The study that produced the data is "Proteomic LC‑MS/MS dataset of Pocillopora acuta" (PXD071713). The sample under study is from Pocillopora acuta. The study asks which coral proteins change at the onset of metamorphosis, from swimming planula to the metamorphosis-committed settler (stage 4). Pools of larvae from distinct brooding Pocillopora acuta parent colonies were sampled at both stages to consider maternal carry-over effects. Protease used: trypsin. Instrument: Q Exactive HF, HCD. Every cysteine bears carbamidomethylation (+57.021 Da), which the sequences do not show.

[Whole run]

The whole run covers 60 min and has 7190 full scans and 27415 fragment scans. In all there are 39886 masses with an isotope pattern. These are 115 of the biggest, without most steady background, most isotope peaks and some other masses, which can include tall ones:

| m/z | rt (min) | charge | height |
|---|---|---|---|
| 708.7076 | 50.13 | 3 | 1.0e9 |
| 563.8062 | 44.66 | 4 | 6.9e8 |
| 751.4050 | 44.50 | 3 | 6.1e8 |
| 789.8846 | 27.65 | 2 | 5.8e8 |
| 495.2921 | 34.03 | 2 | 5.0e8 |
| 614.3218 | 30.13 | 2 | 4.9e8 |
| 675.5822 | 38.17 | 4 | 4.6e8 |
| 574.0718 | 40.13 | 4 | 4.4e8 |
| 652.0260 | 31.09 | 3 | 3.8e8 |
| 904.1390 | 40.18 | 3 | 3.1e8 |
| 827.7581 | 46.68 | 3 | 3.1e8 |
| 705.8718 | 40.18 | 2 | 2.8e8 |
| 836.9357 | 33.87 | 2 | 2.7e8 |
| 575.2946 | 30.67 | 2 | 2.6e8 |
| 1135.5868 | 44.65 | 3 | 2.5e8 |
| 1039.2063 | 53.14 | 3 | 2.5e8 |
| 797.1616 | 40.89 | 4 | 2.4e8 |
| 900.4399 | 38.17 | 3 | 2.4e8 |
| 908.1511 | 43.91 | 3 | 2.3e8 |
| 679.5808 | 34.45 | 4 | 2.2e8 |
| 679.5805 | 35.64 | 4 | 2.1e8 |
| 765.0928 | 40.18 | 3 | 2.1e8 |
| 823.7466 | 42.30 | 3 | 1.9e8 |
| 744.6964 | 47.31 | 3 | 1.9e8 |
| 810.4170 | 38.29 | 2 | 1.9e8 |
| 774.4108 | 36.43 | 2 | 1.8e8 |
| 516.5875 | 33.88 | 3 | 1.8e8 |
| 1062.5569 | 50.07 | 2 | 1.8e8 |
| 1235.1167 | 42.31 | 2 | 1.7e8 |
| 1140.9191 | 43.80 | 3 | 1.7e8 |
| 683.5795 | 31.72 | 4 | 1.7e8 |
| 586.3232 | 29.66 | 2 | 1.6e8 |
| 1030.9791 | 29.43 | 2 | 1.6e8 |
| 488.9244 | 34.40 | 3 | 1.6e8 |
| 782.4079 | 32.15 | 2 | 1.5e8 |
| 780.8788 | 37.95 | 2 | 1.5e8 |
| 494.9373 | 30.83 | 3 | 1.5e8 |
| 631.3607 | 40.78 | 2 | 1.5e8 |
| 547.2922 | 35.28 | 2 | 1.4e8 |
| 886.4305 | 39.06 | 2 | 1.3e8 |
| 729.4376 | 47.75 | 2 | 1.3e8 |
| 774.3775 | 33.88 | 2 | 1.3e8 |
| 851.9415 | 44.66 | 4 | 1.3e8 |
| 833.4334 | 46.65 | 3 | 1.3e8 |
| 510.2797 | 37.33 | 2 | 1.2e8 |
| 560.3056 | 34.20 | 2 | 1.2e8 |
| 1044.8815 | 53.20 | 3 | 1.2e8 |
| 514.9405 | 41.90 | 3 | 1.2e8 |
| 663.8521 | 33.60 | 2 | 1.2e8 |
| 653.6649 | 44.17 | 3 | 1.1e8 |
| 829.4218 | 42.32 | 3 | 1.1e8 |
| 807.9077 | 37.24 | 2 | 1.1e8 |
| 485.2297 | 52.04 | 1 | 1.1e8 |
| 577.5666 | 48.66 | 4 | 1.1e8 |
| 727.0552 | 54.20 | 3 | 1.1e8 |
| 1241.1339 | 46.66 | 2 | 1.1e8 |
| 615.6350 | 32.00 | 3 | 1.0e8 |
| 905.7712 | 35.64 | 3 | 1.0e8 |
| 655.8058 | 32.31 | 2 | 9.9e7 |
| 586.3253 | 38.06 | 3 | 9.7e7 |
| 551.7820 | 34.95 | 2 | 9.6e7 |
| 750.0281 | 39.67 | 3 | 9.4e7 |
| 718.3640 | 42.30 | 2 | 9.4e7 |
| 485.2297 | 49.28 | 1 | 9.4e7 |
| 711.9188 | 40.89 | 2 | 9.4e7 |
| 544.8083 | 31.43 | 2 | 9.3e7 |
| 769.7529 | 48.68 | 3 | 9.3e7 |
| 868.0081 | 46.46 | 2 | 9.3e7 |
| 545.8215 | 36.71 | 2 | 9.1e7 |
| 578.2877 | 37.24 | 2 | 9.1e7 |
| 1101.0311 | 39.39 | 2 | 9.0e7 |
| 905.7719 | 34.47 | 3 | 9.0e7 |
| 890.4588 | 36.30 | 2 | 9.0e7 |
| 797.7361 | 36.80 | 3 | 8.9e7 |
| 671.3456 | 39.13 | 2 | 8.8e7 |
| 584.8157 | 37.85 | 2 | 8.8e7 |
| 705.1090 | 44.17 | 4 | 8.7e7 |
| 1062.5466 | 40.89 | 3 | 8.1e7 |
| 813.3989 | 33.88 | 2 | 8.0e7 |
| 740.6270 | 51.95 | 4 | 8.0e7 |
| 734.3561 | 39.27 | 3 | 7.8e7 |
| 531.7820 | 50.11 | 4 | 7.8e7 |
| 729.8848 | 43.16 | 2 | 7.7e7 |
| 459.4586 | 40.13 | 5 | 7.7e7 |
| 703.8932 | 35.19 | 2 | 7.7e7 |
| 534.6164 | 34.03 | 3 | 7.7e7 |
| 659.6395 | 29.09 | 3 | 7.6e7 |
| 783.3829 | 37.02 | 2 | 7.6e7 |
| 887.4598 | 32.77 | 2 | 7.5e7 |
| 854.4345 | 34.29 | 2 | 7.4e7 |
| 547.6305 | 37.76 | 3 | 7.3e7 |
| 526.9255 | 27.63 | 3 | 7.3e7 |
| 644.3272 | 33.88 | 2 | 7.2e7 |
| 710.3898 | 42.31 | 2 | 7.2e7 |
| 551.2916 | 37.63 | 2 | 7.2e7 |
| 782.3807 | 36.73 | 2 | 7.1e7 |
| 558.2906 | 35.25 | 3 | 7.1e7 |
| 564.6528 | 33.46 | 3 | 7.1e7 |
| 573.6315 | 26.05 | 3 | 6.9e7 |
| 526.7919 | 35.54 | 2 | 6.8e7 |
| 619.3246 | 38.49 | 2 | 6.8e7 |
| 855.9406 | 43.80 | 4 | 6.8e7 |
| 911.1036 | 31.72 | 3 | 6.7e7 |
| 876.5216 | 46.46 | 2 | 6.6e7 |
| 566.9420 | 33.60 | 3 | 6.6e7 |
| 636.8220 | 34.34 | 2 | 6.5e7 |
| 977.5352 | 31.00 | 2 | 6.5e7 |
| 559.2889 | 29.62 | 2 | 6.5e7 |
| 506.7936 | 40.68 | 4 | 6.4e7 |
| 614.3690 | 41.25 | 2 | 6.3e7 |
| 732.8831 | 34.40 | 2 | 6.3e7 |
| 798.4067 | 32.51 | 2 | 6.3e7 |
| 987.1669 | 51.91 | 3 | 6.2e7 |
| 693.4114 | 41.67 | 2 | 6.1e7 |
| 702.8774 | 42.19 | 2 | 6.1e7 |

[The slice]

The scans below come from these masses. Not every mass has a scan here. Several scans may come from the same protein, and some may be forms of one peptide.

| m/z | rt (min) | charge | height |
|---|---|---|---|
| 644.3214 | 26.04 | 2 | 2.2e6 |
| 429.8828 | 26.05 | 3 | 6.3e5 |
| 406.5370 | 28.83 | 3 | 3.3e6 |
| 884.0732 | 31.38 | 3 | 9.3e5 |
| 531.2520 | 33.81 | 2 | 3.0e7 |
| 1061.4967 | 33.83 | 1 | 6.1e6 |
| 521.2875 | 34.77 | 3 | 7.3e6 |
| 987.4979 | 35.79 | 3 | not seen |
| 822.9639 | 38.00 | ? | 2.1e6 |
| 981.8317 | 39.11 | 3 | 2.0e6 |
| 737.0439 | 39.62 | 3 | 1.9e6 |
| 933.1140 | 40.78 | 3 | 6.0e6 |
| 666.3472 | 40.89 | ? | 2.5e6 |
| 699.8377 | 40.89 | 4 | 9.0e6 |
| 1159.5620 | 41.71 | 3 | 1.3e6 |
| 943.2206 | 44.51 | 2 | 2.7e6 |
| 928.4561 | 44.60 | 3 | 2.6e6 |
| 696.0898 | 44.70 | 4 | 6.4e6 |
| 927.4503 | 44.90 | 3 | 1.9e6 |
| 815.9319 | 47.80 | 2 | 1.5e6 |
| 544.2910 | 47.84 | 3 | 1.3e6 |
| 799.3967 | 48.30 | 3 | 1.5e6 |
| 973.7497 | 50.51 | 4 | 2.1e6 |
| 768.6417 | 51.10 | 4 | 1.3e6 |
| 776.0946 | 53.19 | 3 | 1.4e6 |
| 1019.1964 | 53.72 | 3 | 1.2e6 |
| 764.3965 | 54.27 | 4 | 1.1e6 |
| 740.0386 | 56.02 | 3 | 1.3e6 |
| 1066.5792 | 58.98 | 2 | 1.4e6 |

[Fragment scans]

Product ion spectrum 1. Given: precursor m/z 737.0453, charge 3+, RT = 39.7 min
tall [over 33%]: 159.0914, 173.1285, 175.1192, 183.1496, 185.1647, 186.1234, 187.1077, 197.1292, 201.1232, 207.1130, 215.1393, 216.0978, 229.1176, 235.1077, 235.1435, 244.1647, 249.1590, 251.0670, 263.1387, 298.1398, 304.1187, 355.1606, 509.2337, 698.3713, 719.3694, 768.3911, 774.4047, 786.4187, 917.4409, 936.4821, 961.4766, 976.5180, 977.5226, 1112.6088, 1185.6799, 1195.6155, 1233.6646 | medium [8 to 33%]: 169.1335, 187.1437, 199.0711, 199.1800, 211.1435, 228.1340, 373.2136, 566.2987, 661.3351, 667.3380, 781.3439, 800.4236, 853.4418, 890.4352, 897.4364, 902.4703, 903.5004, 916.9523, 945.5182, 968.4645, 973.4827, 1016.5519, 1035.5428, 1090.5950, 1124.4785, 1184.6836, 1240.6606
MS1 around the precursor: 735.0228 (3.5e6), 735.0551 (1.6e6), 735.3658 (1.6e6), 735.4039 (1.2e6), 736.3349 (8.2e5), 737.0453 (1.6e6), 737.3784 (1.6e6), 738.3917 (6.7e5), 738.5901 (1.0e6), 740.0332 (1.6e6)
Peptide: VYIGSFWDQPLQIDENRK as its M+1 isotope
How sure: 0.90
Ion assignments: immonium W = 159.0914, a2 = 235.1435, b2 = 263.1387, y5 = 661.3351, b6 = 667.3380, y6 = 774.4047, y7 = 902.4703, y15++ = 916.9523, b8 = 968.4645, y16++ = 973.4827, y9 = 1112.6088, y10 = 1240.6606

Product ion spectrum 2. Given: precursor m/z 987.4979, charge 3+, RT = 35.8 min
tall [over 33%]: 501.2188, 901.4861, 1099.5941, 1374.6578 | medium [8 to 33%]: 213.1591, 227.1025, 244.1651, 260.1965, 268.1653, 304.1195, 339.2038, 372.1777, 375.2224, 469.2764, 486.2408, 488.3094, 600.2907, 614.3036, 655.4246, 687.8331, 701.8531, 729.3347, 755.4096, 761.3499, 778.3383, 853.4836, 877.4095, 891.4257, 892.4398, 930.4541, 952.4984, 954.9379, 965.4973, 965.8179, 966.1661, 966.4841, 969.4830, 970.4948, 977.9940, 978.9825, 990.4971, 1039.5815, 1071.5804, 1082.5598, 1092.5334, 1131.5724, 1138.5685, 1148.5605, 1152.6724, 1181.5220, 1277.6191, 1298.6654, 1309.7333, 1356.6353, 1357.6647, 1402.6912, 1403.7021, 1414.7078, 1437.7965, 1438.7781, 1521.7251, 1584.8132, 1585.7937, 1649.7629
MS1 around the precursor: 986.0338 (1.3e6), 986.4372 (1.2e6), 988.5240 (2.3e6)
Peptide: KATLQIGNCLPIGAM(ox)PEGTIVCNVEEK as its M+2 isotope
How sure: 0.90
Ion assignments: int. PIG = 268.1653, int. PIGA = 339.2038, int. PIGAM(ox) = 486.2408, y5-H2O = 600.2907, b6 = 655.4246, y12++ = 687.8331, y13++ = 761.3499, y6 = 778.3383, y7 = 877.4095, y17++ = 930.4541, precursor-CH4SO+++ = 965.4973, b9-NH3 = 969.4830, b9-NH3 13C = 970.4948, y18-H2O++ = 977.9940, y8 = 990.4971, b10-NH3 = 1082.5598, b10 = 1099.5941, y10 = 1148.5605, y11 = 1277.6191, b12 = 1309.7333, y12-H2O = 1356.6353, y12 = 1374.6578, b14 = 1437.7965, b15 = 1584.8132, y15 = 1649.7629

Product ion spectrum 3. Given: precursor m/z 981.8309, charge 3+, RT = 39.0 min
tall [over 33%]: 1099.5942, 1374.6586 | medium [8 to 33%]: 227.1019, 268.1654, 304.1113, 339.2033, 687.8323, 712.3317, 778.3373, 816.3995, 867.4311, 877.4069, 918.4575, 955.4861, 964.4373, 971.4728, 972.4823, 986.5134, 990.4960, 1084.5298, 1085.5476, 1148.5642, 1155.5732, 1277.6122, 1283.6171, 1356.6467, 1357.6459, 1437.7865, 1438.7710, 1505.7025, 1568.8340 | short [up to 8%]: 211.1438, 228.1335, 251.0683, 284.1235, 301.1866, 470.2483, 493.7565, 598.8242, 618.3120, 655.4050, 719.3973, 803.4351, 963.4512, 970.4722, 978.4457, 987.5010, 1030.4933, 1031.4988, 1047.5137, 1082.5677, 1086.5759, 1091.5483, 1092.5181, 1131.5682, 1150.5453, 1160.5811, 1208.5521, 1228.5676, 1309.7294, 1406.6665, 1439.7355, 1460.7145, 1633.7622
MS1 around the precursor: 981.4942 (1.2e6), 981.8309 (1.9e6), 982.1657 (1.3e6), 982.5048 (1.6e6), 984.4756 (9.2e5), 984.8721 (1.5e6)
Peptide: KATLQIGNCLPIGAMPEGTIVCNVEEK as its M+1 isotope
How sure: 0.99
Ion assignments: int. LP = 211.1438, int. PE = 227.1019, int. PIG = 268.1654, int. PEG = 284.1235, b3 = 301.1866, int. PIGA = 339.2033, b9++ = 493.7565, b11++ = 598.8242, y5 = 618.3120, b6 = 655.4050, y12++ = 687.8323, b14++ = 719.3973, y6 = 778.3373, y7 = 877.4069, y18-NH3++ = 970.4722, y8-H2O = 972.4823, b9 = 986.5134, y8 = 990.4960, b10-NH3 = 1082.5677, y9 = 1091.5483, b10 = 1099.5942, y10 = 1148.5642, y11 = 1277.6122, b12 = 1309.7294, y12-H2O = 1356.6467, y12-NH3 = 1357.6459, y12 = 1374.6586, b14 = 1437.7865, y13 = 1505.7025, b15 = 1568.8340, y15 = 1633.7622

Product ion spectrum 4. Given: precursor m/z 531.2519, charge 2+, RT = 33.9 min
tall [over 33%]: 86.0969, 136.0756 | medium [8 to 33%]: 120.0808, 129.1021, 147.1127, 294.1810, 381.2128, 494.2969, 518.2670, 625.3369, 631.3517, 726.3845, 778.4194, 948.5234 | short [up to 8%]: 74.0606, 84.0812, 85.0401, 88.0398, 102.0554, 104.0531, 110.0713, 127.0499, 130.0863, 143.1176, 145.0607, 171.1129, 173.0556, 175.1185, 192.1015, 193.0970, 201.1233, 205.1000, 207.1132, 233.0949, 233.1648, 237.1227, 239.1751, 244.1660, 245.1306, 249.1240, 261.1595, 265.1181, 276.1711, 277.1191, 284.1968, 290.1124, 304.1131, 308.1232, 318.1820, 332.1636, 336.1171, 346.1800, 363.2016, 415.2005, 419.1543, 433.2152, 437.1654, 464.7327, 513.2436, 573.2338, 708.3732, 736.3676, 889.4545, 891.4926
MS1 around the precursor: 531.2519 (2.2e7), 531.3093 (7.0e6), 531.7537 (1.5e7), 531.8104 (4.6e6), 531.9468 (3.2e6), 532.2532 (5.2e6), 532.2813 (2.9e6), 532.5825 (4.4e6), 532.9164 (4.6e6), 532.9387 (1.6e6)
Peptide: DGYTMLSFK
How sure: 0.99
Ion assignments: immonium T = 74.0606, immonium K-NH3 = 84.0812, immonium L/I = 86.0969, a1 = 88.0398, immonium M = 104.0531, immonium F = 120.0808, y1-H2O = 129.1021, y1-NH3 = 130.0863, immonium Y = 136.0756, a2 = 145.0607, y1 = 147.1127, b2 = 173.0556, int. LS = 201.1233, int. TM-CO = 205.1000, int. TM = 233.0949, int. YT-CO = 237.1227, int. ML = 245.1306, int. YT = 265.1181, y2-H2O = 276.1711, y2 = 294.1810, a3 = 308.1232, int. MLS = 332.1636, b3 = 336.1171, int. TML = 346.1800, y3-H2O = 363.2016, y3 = 381.2128, b4-H2O = 419.1543, b4 = 437.1654, y8-H2O++ = 464.7327, y4 = 494.2969, y5 = 625.3369, y6-H2O = 708.3732, y6 = 726.3845, y7 = 889.4545
Probable co-eluting peptide: IGLFINAASR [z=2] - b2 = 171.1129, y1 = 175.1185, b3 = 284.1968, y5 = 518.2670, y6 = 631.3517, y7 = 778.4194, y9 = 948.5234

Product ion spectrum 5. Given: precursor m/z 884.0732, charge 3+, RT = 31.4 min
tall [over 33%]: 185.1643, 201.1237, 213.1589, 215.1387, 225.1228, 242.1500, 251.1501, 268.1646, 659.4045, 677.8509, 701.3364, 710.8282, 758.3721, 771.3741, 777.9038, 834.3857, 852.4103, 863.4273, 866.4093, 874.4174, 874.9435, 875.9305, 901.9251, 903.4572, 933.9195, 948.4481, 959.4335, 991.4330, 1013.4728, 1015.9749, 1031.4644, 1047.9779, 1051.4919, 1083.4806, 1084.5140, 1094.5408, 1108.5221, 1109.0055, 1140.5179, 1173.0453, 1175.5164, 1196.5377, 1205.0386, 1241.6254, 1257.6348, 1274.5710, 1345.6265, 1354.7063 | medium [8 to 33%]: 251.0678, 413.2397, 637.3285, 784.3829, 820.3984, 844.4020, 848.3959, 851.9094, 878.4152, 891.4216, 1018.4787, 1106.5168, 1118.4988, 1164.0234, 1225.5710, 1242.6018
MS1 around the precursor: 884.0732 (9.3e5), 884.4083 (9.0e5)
Peptide: LQENAIDAM(ox)LDLCEDEDNTIRR
How sure: 0.90
Ion assignments: b2-NH3 = 225.1228, b2 = 242.1500, y11++ = 710.8282, b7 = 784.3829, y15-CH4SO++ = 901.9251, y7 = 903.4572, y15++ = 933.9195, y16-CH4SO++ = 959.4335, y16++ = 991.4330, y17-CH4SO++ = 1015.9749, y8 = 1018.4787, y17++ = 1047.9779, y18-CH4SO++ = 1051.4919, y18++ = 1083.4806, y19-CH4SO++ = 1108.5221, y19++ = 1140.5179, y20-CH4SO++ = 1173.0453, y20-NH3++ = 1196.5377, y20++ = 1205.0386

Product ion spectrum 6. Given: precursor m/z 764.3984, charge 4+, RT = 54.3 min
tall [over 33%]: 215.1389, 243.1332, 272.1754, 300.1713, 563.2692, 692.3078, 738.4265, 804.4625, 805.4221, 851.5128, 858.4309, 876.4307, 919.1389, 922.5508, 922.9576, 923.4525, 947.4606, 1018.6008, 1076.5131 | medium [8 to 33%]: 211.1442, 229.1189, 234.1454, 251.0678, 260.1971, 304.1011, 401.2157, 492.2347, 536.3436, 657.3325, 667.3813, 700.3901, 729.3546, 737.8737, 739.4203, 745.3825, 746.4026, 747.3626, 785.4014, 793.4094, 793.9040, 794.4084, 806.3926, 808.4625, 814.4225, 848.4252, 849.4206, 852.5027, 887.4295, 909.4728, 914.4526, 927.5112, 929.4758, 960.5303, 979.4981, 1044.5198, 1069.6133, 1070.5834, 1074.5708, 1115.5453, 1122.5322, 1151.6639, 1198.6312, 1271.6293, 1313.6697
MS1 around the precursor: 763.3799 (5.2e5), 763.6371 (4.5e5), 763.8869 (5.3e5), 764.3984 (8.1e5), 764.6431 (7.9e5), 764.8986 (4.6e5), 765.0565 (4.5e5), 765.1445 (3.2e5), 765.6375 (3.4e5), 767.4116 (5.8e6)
Peptide: IWTLADIDRDGKLDEDEFALAMYLIK
How sure: 0.90
Ion assignments: y2 = 260.1971, a2 = 272.1754, b2 = 300.1713, b3 = 401.2157, y4 = 536.3436, y11++ = 657.3325, y5 = 667.3813, y6 = 738.4265, y7 = 851.5128, y24+++ = 919.1389, y8 = 922.5508, y9 = 1069.6133, y10 = 1198.6312, y11 = 1313.6697

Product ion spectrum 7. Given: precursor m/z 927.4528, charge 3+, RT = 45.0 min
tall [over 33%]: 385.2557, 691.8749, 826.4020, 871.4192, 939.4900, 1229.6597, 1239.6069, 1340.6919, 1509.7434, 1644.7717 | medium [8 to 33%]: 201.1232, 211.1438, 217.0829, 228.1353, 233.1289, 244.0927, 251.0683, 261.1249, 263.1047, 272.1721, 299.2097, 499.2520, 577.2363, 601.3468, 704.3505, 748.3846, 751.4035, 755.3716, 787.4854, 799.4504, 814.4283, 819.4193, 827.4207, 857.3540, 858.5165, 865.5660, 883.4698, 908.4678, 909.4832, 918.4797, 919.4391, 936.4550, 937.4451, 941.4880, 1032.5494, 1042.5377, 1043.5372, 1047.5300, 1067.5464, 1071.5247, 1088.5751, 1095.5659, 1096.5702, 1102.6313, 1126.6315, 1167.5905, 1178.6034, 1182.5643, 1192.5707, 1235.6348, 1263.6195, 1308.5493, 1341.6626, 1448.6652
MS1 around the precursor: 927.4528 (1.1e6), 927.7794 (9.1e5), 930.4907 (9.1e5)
Peptide: DTGDAEQDVVIKPGMMYLIWAYHK
How sure: 0.90
Ion assignments: b2 = 217.0829, y5 = 704.3505, y12++ = 755.3716, y13++ = 819.4193, y17++ = 1032.5494, y18++ = 1096.5702, y12 = 1509.7434

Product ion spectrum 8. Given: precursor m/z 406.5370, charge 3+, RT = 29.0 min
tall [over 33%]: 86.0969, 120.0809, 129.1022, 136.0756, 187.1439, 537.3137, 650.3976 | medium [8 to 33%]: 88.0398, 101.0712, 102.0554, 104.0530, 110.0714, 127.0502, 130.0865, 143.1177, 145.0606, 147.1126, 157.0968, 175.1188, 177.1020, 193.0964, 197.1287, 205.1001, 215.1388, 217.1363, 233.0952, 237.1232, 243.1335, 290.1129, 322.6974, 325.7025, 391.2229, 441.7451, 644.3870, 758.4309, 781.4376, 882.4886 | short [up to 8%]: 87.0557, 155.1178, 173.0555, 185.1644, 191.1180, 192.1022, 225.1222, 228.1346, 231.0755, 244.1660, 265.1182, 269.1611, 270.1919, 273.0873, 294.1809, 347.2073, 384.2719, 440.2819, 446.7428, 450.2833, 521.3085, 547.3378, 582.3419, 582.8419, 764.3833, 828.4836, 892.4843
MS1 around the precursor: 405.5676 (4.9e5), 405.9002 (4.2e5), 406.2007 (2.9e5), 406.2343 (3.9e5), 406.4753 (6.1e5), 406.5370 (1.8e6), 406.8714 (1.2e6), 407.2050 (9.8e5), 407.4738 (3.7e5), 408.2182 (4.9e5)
Compared with scan 4, this peptide measures about 156.10 Da heavier. Shared peaks include that scan's b2. Shifted by that mass: that scan's y2 to 450.2833 (y3 here), y3 to 537.3137 (y4 here), y4 to 650.3976 (y5 here), y5 to 781.4376 (y6 here), y6 to 882.4886 (y7 here).
Peptide: DGYTMLSFKR
How sure: 0.99
Ion assignments: immonium L/I = 86.0969, a1 = 88.0398, immonium M = 104.0530, immonium F = 120.0809, immonium Y = 136.0756, a2 = 145.0606, b2 = 173.0555, y1 = 175.1188, int. TM-CO = 205.1001, int. TM = 233.0952, int. YT-CO = 237.1232, int. YT = 265.1182, y4++ = 269.1611, y5++ = 325.7025, y6++ = 391.2229, y7++ = 441.7451, y3 = 450.2833, y4 = 537.3137, y5 = 650.3976, y6 = 781.4376, y7 = 882.4886

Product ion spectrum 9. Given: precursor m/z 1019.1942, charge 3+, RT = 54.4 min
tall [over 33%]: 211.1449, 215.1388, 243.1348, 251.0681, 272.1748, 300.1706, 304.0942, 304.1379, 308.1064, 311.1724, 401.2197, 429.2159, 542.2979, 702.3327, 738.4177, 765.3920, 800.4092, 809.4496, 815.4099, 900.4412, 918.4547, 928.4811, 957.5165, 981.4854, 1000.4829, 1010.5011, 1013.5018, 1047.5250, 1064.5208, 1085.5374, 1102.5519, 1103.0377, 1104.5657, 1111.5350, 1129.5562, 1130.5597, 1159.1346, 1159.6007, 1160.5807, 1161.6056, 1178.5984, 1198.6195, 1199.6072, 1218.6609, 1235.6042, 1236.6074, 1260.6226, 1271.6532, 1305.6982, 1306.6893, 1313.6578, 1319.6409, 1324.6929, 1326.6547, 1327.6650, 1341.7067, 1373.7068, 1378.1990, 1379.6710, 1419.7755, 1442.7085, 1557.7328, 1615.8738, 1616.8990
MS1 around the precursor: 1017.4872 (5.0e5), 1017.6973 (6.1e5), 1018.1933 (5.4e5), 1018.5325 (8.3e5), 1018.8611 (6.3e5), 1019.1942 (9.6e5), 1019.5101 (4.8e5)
Peptide: IWTLADIDRDGKLDEDEFALAMYLIK as its M+1 isotope
How sure: 0.70
Ion assignments: a2 = 272.1748, b2 = 300.1706, b3 = 401.2197, y6 = 738.4177, b8 = 928.4811, b10 = 1199.6072, y21++ = 1235.6042, y11 = 1313.6578, y23++ = 1327.6650, y24++ = 1378.1990, y12 = 1442.7085, y13 = 1557.7328

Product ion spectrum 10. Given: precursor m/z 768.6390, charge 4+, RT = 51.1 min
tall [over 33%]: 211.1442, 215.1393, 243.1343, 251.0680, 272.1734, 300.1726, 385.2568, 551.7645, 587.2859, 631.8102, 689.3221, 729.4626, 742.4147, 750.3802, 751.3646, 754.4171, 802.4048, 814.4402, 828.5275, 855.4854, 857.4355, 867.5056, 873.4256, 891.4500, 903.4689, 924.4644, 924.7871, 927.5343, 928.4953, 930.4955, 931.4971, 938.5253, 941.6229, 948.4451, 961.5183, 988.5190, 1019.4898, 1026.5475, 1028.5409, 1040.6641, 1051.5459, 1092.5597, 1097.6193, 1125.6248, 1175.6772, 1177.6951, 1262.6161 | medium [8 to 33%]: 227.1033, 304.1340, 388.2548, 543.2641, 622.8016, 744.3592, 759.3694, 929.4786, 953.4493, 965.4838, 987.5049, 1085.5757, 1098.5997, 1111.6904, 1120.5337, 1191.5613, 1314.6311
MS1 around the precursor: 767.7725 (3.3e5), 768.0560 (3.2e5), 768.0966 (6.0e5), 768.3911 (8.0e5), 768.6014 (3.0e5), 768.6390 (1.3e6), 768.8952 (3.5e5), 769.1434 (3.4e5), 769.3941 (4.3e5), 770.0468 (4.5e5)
Peptide: IWTLADIDRDGKLDEDEFALAM(ox)YLIK as its M+1 isotope
How sure: 0.60
Ion assignments: a2 = 272.1734, b2 = 300.1726, y6 = 754.4171, y7 = 867.5056, y24+++ = 924.4644, b8 = 928.4953, y8 = 938.5253, y19-H2O++ = 1120.5337

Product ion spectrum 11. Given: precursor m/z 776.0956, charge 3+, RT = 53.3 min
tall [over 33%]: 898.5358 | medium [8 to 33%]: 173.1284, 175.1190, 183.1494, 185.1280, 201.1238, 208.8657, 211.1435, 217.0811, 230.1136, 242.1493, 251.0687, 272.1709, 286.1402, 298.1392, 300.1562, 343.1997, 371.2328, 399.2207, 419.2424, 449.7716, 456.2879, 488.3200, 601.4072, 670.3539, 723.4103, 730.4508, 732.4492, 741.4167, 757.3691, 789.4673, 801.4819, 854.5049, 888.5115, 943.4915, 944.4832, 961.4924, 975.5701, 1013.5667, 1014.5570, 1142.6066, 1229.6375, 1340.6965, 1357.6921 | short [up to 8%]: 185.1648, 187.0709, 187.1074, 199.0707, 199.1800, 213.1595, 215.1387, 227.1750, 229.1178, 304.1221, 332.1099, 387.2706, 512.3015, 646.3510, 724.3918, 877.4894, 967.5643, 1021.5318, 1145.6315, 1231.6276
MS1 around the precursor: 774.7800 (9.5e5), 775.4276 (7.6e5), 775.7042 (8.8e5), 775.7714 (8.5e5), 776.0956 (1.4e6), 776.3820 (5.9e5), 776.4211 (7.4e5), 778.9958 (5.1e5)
Peptide: IADVLTQLLQSEDPAEITIVR as its M+2 isotope
How sure: 0.50
Other contenders: IADVLTQLLQSEDPAELTIVR as its M+2 isotope (confidence 0.50)
Leucine and isoleucine cannot be told apart here.
Ion assignments, taking the likeliest candidate: y1 = 175.1190, b2 = 185.1280, int. VL-CO = 185.1648, int. AD = 187.0709, int. SE-H2O = 199.0707, int. LL-CO = 199.1800, int. VL = 213.1595, int. LT = 215.1387, int. SE = 217.0811, int. LL = 227.1750, int. TQ = 230.1136, int. QL = 242.1493, int. ADV = 286.1402, int. PAE = 298.1392, b3 = 300.1562, int. SED = 332.1099, int. LTQ = 343.1997, y3 = 387.2706, b4 = 399.2207, y8++ = 449.7716, y4 = 488.3200, b5 = 512.3015, y5 = 601.4072, y12-H2O++ = 670.3539, b7-H2O = 723.4103, b7-NH3 = 724.3918, y6 = 730.4508, b7 = 741.4167, y7 = 801.4819, b8 = 854.5049, y8 = 898.5358, y9 = 1013.5667, y10 = 1142.6066, y11 = 1229.6375, y12 = 1357.6921

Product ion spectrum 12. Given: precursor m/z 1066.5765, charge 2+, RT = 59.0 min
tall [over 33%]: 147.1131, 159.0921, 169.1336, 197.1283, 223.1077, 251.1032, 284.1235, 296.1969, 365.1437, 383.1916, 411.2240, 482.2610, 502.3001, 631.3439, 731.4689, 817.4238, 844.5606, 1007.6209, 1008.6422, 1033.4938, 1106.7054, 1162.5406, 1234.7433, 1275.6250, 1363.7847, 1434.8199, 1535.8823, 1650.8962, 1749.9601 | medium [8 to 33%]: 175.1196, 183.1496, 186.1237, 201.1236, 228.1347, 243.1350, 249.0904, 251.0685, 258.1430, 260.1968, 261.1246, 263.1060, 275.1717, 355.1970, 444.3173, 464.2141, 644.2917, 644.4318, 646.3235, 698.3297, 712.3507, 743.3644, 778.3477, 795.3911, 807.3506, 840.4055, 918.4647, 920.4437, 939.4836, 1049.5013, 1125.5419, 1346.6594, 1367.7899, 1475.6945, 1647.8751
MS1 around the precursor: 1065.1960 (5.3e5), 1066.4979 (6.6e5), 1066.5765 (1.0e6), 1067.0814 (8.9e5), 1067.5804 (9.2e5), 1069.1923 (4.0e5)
Peptide: DAPVVDTAEQVYISSLALLK
How sure: 0.99
Ion assignments: y1 = 147.1131, y2 = 260.1968, b3 = 284.1235, int. PVV = 296.1969, a4 = 355.1970, b4 = 383.1916, int. PVVD = 411.2240, y4 = 444.3173, b5 = 482.2610, y6 = 644.4318, b7 = 698.3297, y7 = 731.4689, y8 = 844.5606, y9 = 1007.6209, b11 = 1125.5419, y11 = 1234.7433, y12 = 1363.7847, y13 = 1434.8199, y14 = 1535.8823, y15 = 1650.8962, y16 = 1749.9601

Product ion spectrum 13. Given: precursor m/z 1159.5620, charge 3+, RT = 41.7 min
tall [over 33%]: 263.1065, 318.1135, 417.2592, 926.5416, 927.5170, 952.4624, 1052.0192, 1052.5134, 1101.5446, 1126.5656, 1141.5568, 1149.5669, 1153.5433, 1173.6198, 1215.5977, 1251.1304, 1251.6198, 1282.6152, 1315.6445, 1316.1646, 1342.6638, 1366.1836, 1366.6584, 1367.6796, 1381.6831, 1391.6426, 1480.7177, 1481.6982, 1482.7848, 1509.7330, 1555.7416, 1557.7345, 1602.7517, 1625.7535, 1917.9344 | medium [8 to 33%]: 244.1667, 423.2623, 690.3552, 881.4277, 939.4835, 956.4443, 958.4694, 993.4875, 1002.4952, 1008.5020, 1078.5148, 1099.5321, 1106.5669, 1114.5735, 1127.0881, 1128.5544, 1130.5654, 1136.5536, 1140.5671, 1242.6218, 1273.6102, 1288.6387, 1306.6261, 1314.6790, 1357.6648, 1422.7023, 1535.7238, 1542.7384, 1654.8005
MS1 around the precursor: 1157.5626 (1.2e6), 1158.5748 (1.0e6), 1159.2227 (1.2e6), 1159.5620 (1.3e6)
Peptide: GTLDEDLTEADIVSTVEFNHDGELLATGDKGGR as its M+2 isotope
How sure: 0.90
Ion assignments: a3 = 244.1667, y4 = 417.2592, y7 = 690.3552, y19++ = 1008.5020, y20++ = 1052.0192, y20++ 13C = 1052.5134, y21++ = 1101.5446, y22-NH3++ = 1149.5669, y12 = 1173.6198, y23++ = 1215.5977, y24-NH3++ = 1242.6218, y24++ = 1251.1304, y13 = 1288.6387, y25-H2O++ = 1306.6261, y25++ = 1315.6445, y26-NH3++ = 1357.6648, y26++ = 1366.1836, y27++ = 1422.7023, y29-H2O++ = 1535.7238, b15-H2O = 1542.7384, b18-H2O = 1917.9344

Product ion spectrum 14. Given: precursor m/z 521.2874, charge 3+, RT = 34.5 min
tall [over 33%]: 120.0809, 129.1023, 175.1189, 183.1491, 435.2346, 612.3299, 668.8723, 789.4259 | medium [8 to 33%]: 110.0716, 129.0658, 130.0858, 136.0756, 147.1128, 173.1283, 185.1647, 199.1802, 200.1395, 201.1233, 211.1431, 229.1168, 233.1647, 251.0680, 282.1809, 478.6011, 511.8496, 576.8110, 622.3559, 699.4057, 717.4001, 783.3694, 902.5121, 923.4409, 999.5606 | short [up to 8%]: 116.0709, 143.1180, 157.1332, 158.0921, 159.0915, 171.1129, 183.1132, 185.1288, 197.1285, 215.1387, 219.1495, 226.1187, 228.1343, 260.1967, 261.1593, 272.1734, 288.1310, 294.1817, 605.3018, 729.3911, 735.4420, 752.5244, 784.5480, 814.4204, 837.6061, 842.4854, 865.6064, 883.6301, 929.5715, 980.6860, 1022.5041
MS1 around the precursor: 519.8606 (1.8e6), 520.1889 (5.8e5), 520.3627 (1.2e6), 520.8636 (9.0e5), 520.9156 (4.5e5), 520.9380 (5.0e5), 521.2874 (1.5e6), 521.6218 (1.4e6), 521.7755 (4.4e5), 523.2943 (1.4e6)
Peptide: GAPLAIVSFRDPYR
How sure: 0.90
Ion assignments: immonium F = 120.0809, b2 = 129.0658, immonium Y = 136.0756, int. LA-CO = 157.1332, y1-NH3 = 158.0921, y1 = 175.1189, int. PL-CO = 183.1491, int. LA = 185.1288, int. PL = 211.1431, b3 = 226.1187, int. APL = 282.1809, y3 = 435.2346, y12+++ = 478.6011, y9++ = 576.8110, y10++ = 612.3299, y11++ = 668.8723, y12++ = 717.4001, y7-NH3 = 923.4409, y8-NH3 = 1022.5041

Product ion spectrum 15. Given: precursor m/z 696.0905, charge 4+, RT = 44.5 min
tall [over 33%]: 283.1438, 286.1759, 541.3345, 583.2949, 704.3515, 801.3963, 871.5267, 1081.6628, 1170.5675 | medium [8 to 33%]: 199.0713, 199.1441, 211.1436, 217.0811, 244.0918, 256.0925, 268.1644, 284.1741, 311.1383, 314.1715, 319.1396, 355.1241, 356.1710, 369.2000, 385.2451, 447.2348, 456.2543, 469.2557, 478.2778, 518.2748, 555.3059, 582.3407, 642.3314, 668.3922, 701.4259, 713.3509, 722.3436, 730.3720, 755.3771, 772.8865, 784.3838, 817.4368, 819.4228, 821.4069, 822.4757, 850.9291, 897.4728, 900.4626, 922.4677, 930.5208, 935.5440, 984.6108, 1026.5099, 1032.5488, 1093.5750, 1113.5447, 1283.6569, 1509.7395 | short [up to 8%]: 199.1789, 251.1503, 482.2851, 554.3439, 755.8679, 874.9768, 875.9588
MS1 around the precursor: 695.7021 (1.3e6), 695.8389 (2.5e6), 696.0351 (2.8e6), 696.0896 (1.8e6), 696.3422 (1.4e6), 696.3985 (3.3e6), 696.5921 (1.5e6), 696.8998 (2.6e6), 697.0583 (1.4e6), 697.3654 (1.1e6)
Peptide: DTGDAEQDVVIKPGMMYLIWAYHK as its M+1 isotope
How sure: 0.98
Ion assignments: b2-H2O = 199.0713, b2 = 217.0811, b3-H2O = 256.0925, y2 = 284.1741, y3 = 447.2348, y4 = 518.2748, y5 = 704.3515, b14++ = 713.3509, y12++ = 755.3771, y6 = 817.4368, y13++ = 819.4228, y14++ = 875.9588, y7 = 930.5208, y17++ = 1032.5488, y8 = 1093.5750, y12 = 1509.7395

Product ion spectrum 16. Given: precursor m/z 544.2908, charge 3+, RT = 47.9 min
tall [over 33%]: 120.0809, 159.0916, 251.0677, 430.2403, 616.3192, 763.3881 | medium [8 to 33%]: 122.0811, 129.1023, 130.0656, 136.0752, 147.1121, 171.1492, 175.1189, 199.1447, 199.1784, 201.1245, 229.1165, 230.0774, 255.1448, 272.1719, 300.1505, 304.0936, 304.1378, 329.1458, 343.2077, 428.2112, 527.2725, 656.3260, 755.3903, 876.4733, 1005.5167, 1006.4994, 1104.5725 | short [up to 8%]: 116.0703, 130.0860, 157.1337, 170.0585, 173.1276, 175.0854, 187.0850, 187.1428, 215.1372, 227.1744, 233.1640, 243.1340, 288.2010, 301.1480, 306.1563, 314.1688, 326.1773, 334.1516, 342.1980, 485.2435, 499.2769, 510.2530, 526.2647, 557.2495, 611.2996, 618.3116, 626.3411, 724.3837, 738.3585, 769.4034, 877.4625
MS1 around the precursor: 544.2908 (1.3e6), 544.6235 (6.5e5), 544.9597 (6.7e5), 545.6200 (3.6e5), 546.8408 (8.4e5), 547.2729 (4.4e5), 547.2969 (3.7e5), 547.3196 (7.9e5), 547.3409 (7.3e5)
Peptide: VVNDVVELFWSAPR
How sure: 0.99
Ion assignments: immonium F = 120.0809, immonium W = 159.0916, a2 = 171.1492, y1 = 175.1189, b2 = 199.1447, int. VE-CO = 201.1245, int. EL-CO = 215.1372, int. VE = 229.1165, int. ND = 230.0774, int. EL = 243.1340, y2-NH3 = 255.1448, y2 = 272.1719, y5-NH3++ = 300.1505, int. DVV = 314.1688, y3-NH3 = 326.1773, int. VND = 329.1458, int. FW = 334.1516, y3 = 343.2077, b4 = 428.2112, y4 = 430.2403, b5-NH3 = 510.2530, b5 = 527.2725, y5 = 616.3192, b6 = 626.3411, b7-NH3 = 738.3585, b7 = 755.3903, y6 = 763.3881, y7 = 876.4733, y8 = 1005.5167, y9 = 1104.5725

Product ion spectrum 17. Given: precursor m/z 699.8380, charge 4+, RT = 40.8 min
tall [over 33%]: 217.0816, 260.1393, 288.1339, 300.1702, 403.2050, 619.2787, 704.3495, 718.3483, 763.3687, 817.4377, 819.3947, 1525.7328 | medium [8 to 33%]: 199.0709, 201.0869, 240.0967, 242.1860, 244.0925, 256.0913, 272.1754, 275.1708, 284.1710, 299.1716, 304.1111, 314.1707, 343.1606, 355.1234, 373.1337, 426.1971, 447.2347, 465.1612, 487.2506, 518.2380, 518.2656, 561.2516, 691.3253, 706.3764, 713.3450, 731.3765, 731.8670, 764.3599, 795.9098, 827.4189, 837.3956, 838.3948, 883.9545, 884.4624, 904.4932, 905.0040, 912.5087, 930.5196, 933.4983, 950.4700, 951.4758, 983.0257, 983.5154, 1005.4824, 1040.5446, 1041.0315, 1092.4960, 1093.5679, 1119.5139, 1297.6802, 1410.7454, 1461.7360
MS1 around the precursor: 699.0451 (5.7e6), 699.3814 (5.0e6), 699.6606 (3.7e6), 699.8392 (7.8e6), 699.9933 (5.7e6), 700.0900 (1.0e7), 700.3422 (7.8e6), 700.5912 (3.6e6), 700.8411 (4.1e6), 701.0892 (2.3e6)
Relative to scan 7, the neutral mass is about 15.99 Da heavier. Shared peaks include scan 7's b2 and y5. Shifted by that mass, divided by the ion's charge: scan 7's y12 to 1525.7328, y12++ to 763.3687, y13++ to 827.4189, y17++ to 1040.5446.
Peptide: DTGDAEQDVVIKPGMM(ox)YLIWAYHK
How sure: 0.55
Other contenders: DTGDAEQDVVIKPGM(ox)MYLIWAYHK (confidence 0.45)
Too few site-determining ions to place the modification firmly.
Ion assignments, taking the likeliest candidate: b2-H2O = 199.0709, b2 = 217.0816, int. GDA = 244.0925, b3-H2O = 256.0913, y2 = 284.1710, int. DVV = 314.1707, int. QDV = 343.1606, int. EQD-H2O = 355.1234, int. EQD = 373.1337, y3 = 447.2347, y4 = 518.2656, y5 = 704.3495, b14++ = 713.3450, y12++ = 763.3687, y6 = 817.4377, y13++ = 827.4189, y14++ = 883.9545, y14++ 13C = 884.4624, y7 = 930.5196, y15++ = 933.4983, y16++ = 983.0257, y17++ = 1040.5446, y12-CH4SO = 1461.7360, y12 = 1525.7328

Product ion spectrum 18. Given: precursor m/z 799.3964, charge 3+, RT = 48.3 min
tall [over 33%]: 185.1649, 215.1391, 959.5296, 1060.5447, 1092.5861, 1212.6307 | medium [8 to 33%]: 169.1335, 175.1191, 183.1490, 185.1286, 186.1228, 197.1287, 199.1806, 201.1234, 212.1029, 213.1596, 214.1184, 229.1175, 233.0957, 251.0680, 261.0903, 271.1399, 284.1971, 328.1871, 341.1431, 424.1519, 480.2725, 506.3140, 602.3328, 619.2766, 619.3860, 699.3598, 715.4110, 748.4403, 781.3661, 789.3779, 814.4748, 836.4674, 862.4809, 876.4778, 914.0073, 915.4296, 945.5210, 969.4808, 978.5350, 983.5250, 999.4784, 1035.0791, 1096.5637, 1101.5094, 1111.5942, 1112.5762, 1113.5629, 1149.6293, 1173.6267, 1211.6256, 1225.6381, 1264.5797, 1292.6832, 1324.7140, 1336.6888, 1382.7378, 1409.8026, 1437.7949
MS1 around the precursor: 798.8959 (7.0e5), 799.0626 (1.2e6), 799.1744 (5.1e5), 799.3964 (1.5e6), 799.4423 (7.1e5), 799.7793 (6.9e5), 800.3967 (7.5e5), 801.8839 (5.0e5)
Peptide: AIVLDPVAGYMYWTDWGTHAK as its M+2 isotope
How sure: 0.90
Ion assignments: b2 = 185.1286, y2-NH3 = 201.1234, b3 = 284.1971, y6 = 699.3598, y8 = 915.4296, y9 = 1101.5094, b11-H2O = 1112.5762, y10 = 1264.5797

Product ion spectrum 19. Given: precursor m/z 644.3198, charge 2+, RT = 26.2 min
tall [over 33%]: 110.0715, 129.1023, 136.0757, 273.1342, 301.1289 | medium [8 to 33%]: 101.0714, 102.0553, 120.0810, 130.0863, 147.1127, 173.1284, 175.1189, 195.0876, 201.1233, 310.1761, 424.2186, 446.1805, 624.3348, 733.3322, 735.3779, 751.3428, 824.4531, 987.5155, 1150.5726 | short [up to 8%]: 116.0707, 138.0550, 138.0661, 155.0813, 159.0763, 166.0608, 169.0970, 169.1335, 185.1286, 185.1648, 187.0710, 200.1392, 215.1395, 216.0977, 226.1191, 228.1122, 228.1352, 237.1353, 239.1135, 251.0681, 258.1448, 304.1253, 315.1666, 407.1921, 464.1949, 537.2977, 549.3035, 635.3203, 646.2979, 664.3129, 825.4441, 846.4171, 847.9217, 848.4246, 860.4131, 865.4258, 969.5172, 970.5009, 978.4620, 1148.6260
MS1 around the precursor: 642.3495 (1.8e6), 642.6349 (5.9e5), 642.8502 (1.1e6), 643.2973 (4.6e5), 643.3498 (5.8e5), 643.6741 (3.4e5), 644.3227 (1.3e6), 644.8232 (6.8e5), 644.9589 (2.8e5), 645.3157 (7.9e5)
Peptide: HYYSISINYK
How sure: 0.99
Ion assignments: immonium H = 110.0715, y1-H2O = 129.1023, y1-NH3 = 130.0863, immonium Y = 136.0757, y1 = 147.1127, int. SI-CO = 173.1284, int. IN-CO = 200.1392, int. SI = 201.1233, int. IN = 228.1352, a2 = 273.1342, b2 = 301.1289, y2 = 310.1761, int. SIN = 315.1666, y3-NH3 = 407.1921, y3 = 424.2186, b3-H2O = 446.1805, b3 = 464.1949, y4 = 537.2977, y5 = 624.3348, precursor-H2O++ = 635.3203, b5-H2O = 646.2979, b5 = 664.3129, b6-H2O = 733.3322, b6 = 751.3428, y7 = 824.4531, b7-H2O = 846.4171, y8-H2O = 969.5172, y8-NH3 = 970.5009, b8 = 978.4620, y8 = 987.5155, y9 = 1150.5726

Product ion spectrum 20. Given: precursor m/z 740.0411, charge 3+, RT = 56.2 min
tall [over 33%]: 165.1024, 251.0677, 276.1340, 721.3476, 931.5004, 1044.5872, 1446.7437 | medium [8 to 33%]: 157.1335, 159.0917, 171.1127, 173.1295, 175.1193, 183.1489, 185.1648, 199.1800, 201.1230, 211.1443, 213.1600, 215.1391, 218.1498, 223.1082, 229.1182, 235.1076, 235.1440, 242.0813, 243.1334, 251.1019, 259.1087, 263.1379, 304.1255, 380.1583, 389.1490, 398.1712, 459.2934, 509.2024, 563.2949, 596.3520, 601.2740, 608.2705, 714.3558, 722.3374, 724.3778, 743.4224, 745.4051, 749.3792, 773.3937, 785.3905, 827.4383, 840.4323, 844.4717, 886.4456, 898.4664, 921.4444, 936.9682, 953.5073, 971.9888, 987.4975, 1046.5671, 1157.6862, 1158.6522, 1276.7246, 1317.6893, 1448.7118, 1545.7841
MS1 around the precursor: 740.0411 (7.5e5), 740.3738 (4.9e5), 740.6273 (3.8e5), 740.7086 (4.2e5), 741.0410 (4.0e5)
Peptide: FQFSYVECLISTFHQLAK
How sure: 0.99
Ion assignments: y2-NH3 = 201.1230, y2 = 218.1498, int. SY-CO = 223.1082, int. VE = 229.1182, int. FS = 235.1076, int. YV-CO = 235.1440, int. SY = 251.1019, b2-NH3 = 259.1087, int. YV = 263.1379, b2 = 276.1340, int. FSY-H2O = 380.1583, int. VEC = 389.1490, int. FSY = 398.1712, y4 = 459.2934, y5 = 596.3520, y6 = 743.4224, y7-NH3 = 827.4383, y7 = 844.4717, y15++ = 898.4664, y8 = 931.5004, y16++ = 971.9888, y9 = 1044.5872, y10 = 1157.6862, y11 = 1317.6893, y12 = 1446.7437

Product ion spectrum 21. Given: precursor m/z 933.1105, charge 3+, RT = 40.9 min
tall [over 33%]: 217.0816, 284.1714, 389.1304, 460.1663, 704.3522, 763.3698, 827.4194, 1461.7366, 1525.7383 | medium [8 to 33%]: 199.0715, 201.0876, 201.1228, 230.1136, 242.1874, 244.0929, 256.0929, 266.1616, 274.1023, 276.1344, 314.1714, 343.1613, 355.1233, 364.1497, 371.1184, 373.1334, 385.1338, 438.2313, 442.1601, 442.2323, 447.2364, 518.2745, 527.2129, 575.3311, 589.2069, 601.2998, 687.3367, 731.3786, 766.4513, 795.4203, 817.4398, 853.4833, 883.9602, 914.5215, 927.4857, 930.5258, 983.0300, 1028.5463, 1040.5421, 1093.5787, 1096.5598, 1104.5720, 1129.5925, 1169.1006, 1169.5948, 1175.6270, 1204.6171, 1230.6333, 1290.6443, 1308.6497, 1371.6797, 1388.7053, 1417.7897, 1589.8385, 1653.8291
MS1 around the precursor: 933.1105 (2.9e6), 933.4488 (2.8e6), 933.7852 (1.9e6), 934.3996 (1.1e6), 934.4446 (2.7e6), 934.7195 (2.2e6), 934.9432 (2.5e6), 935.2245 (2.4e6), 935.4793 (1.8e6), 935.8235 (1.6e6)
Peptide: DTGDAEQDVVIKPGMM(ox)YLIWAYHK as its M+1 isotope
How sure: 0.35
Other contenders: DTGDAEQDVVIKPGM(ox)MYLIWAYHK as its M+1 isotope (confidence 0.35); DTGDAEQDVVIKP(ox)GMMYLIWAYHK as its M+1 isotope (confidence 0.25)
Too few site-determining ions to place the modification firmly.
Ion assignments, taking the likeliest candidate: b2-H2O = 199.0715, int. AE = 201.0876, b2 = 217.0816, int. IK = 242.1874, int. QD = 244.0929, b3-H2O = 256.0929, y2-H2O = 266.1616, b3 = 274.1023, y2 = 284.1714, int. DVV = 314.1714, int. QDV = 343.1613, int. EQD-H2O = 355.1233, b4-H2O = 371.1184, int. EQD = 373.1334, b4 = 389.1304, b5-H2O = 442.1601, int. QDVV = 442.2323, y3 = 447.2364, b5 = 460.1663, y4 = 518.2745, b6 = 589.2069, y5-NH3 = 687.3367, y5 = 704.3522, y12++ = 763.3698, y13-CH4SO++ = 795.4203, y6 = 817.4398, y13++ = 827.4194, y14++ = 883.9602, y7 = 930.5258, y16++ = 983.0300, y17++ = 1040.5421, y8 = 1093.5787, y18++ = 1104.5720, y19++ = 1169.1006, y19++ 13C = 1169.5948, y20++ = 1204.6171, y22++ = 1290.6443, y10 = 1371.6797, y12-CH4SO = 1461.7366, y12 = 1525.7383, y13-CH4SO = 1589.8385, y13 = 1653.8291

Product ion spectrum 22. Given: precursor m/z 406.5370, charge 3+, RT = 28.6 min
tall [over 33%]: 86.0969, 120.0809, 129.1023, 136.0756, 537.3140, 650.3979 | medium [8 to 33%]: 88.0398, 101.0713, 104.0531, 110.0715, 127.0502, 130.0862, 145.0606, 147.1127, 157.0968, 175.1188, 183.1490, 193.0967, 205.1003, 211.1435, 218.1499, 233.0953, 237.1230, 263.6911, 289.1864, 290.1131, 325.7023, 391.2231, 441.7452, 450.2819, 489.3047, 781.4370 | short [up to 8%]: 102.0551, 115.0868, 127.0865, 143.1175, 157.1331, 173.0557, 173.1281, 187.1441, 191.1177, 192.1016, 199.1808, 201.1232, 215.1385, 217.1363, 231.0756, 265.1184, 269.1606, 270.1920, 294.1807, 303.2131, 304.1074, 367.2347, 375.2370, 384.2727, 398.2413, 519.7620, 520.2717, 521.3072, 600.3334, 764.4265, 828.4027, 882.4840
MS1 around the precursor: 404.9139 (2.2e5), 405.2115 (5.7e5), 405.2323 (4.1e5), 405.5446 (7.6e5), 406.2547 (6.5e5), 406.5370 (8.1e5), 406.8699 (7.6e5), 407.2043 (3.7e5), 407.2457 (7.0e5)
The same precursor as scan 8 and at about the same time. The peaks in common include that scan's y4, y4++, y5, y5++, y6, y6++, y7 and y7++.
Peptide: DGYTMLSFKR
How sure: 0.99
Ion assignments: immonium L/I = 86.0969, a1 = 88.0398, immonium M = 104.0531, immonium F = 120.0809, immonium Y = 136.0756, a2 = 145.0606, b2 = 173.0557, int. LS-CO = 173.1281, y1 = 175.1188, int. LS = 201.1232, int. TM-CO = 205.1003, int. TM = 233.0953, int. YT-CO = 237.1230, int. YT = 265.1184, y4++ = 269.1606, y2 = 303.2131, y5++ = 325.7023, y6++ = 391.2231, y7++ = 441.7452, y3 = 450.2819, y4 = 537.3140, y5 = 650.3979, y6 = 781.4370, y7 = 882.4840

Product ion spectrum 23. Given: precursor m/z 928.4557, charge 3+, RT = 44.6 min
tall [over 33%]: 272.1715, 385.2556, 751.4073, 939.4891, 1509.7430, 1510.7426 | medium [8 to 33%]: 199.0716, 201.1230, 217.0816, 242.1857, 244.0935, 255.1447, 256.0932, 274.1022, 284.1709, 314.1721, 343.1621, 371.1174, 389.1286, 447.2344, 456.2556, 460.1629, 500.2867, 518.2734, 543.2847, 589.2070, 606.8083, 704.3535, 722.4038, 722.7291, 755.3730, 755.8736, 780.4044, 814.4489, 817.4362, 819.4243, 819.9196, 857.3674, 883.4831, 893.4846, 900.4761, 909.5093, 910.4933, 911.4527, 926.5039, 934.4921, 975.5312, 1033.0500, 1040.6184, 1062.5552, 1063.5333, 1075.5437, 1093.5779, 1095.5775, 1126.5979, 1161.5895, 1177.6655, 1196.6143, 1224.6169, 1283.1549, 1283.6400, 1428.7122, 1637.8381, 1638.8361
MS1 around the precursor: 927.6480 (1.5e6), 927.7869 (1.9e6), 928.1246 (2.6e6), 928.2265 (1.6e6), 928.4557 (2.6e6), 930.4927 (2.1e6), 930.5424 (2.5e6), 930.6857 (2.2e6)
Peptide: DTGDAEQDVVIKPGMMYLIWAYHK as its M+3 isotope
How sure: 0.99
Ion assignments: b2-H2O = 199.0716, b2 = 217.0816, int. GDA = 244.0935, b3-H2O = 256.0932, b3 = 274.1022, y2 = 284.1709, int. DVV = 314.1721, int. QDV = 343.1621, b4-H2O = 371.1174, b4 = 389.1286, y3 = 447.2344, b5 = 460.1629, y4 = 518.2734, b6 = 589.2070, y5 = 704.3535, y12++ = 755.3730, y12++ 13C = 755.8736, y6 = 817.4362, y13++ = 819.4243, y13++ 13C = 819.9196, y8 = 1093.5779, y20++ = 1196.6143, y9 = 1224.6169, y12 = 1509.7430, y12 13C = 1510.7426, y13 = 1637.8381, y13 13C = 1638.8361

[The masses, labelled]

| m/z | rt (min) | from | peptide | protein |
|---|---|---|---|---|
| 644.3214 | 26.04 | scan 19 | HYYSISINYK | 26S proteasome non-ATPase regulatory subunit 14 (A0A3M6TV94) |
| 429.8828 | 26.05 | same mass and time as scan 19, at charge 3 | HYYSISINYK | 26S proteasome non-ATPase regulatory subunit 14 (A0A3M6TV94) |
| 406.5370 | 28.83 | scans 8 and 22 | DGYTMLSFKR | DOMON domain-containing protein (A0A3M6UH94) |
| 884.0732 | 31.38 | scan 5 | LQENAIDAM(ox)LDLCEDEDNTIRR | Apoptosis inhibitor 5 (A0A3M6TNA9) |
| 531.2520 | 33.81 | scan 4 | DGYTMLSFK | DOMON domain-containing protein (A0A3M6UH94) |
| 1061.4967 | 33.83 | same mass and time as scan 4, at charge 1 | DGYTMLSFK | DOMON domain-containing protein (A0A3M6UH94) |
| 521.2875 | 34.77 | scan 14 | GAPLAIVSFRDPYR | Large ribosomal subunit protein uL2 (A0A3M6V4P7) |
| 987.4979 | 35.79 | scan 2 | KATLQIGNCLPIGAM(ox)PEGTIVCNVEEK as its M+2 isotope | Large ribosomal subunit protein uL2 (A0A3M6V4P7) |
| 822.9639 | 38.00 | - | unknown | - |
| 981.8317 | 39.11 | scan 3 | KATLQIGNCLPIGAMPEGTIVCNVEEK as its M+1 isotope | Large ribosomal subunit protein uL2 (A0A3M6V4P7) |
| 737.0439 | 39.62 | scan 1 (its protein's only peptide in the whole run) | VYIGSFWDQPLQIDENRK as its M+1 isotope | Dynamin-type G domain-containing protein (A0A3M6THY8) (rests on one peptide) |
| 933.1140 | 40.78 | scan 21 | DTGDAEQDVVIKPGMM(ox)YLIWAYHK as its M+1 isotope (site uncertain) | DOMON domain-containing protein (A0A3M6UH94) |
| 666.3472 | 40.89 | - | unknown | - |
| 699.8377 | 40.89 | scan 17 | DTGDAEQDVVIKPGMM(ox)YLIWAYHK (site uncertain) | DOMON domain-containing protein (A0A3M6UH94) |
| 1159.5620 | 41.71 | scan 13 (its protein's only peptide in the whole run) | GTLDEDLTEADIVSTVEFNHDGELLATGDKGGR as its M+2 isotope | Serine/threonine-protein phosphatase 2A 55 kDa regulatory subunit B (A0A3M6TIR2) (rests on one peptide) |
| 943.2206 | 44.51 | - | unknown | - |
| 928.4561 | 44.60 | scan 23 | DTGDAEQDVVIKPGMMYLIWAYHK as its M+3 isotope | DOMON domain-containing protein (A0A3M6UH94) |
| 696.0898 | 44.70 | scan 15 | DTGDAEQDVVIKPGMMYLIWAYHK as its M+1 isotope | DOMON domain-containing protein (A0A3M6UH94) |
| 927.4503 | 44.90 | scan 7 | DTGDAEQDVVIKPGMMYLIWAYHK | DOMON domain-containing protein (A0A3M6UH94) |
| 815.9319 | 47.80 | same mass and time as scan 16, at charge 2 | VVNDVVELFWSAPR | Sortilin-related receptor (A0A3M6UTF7) |
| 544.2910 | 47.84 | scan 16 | VVNDVVELFWSAPR | Sortilin-related receptor (A0A3M6UTF7) |
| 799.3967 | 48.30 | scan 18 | AIVLDPVAGYMYWTDWGTHAK as its M+2 isotope | Sortilin-related receptor (A0A3M6UTF7) |
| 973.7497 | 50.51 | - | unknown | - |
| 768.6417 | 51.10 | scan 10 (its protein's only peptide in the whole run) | IWTLADIDRDGKLDEDEFALAM(ox)YLIK as its M+1 isotope (uncertain) | Dynamin-type G domain-containing protein (A0A3M6THY8), if the peptide is right (rests on one peptide) |
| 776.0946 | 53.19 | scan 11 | IADVLTQLLQSEDPAEITIVR as its M+2 isotope (I or L uncertain) | Apoptosis inhibitor 5 (A0A3M6TNA9) |
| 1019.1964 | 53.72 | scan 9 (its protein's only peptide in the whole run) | IWTLADIDRDGKLDEDEFALAMYLIK as its M+1 isotope (uncertain) | Dynamin-type G domain-containing protein (A0A3M6THY8), if the peptide is right (rests on one peptide) |
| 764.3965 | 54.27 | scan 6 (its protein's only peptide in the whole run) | IWTLADIDRDGKLDEDEFALAMYLIK | Dynamin-type G domain-containing protein (A0A3M6THY8) (rests on one peptide) |
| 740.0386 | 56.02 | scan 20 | FQFSYVECLISTFHQLAK | Apoptosis inhibitor 5 (A0A3M6TNA9) |
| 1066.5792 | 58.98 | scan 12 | DAPVVDTAEQVYISSLALLK | 26S proteasome non-ATPase regulatory subunit 14 (A0A3M6TV94) |

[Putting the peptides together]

- Scans 1 and 6: 2 peptides of Dynamin-type G domain-containing protein (pdam_00011594, A0A3M6THY8, Pocillopora damicornis). These scans cover residues 251-268 and 485-510 of its 542 residues. Scans 9 and 10 may belong here too.
- Scans 2, 3 and 14: 2 peptides of Large ribosomal subunit protein uL2 (pdam_00003459, A0A3M6V4P7, Pocillopora damicornis). These scans cover residues 97-110 and 135-161 of its 498 residues.
- Scans 4, 7, 8, 15, 17, 21, 22 and 23: 3 peptides of DOMON domain-containing protein (pdam_00018267, A0A3M6UH94, Pocillopora damicornis). These scans cover residues 128-151 and 269-278 of its 364 residues.
- Scans 5, 11 and 20: 3 peptides of Apoptosis inhibitor 5 (pdam_00005114, A0A3M6TNA9, Pocillopora damicornis). These scans cover residues 59-80, 100-120 and 339-356 of its 546 residues.
- Scans 12 and 19: 2 peptides of 26S proteasome non-ATPase regulatory subunit 14 (pdam_00021092, A0A3M6TV94, Pocillopora damicornis). These scans cover residues 22-41 and 200-209 of its 310 residues.
- Scans 16 and 18: 2 peptides of Sortilin-related receptor (pdam_00006298, A0A3M6UTF7, Pocillopora damicornis). These scans cover residues 701-721 and 1800-1813 of its 2484 residues.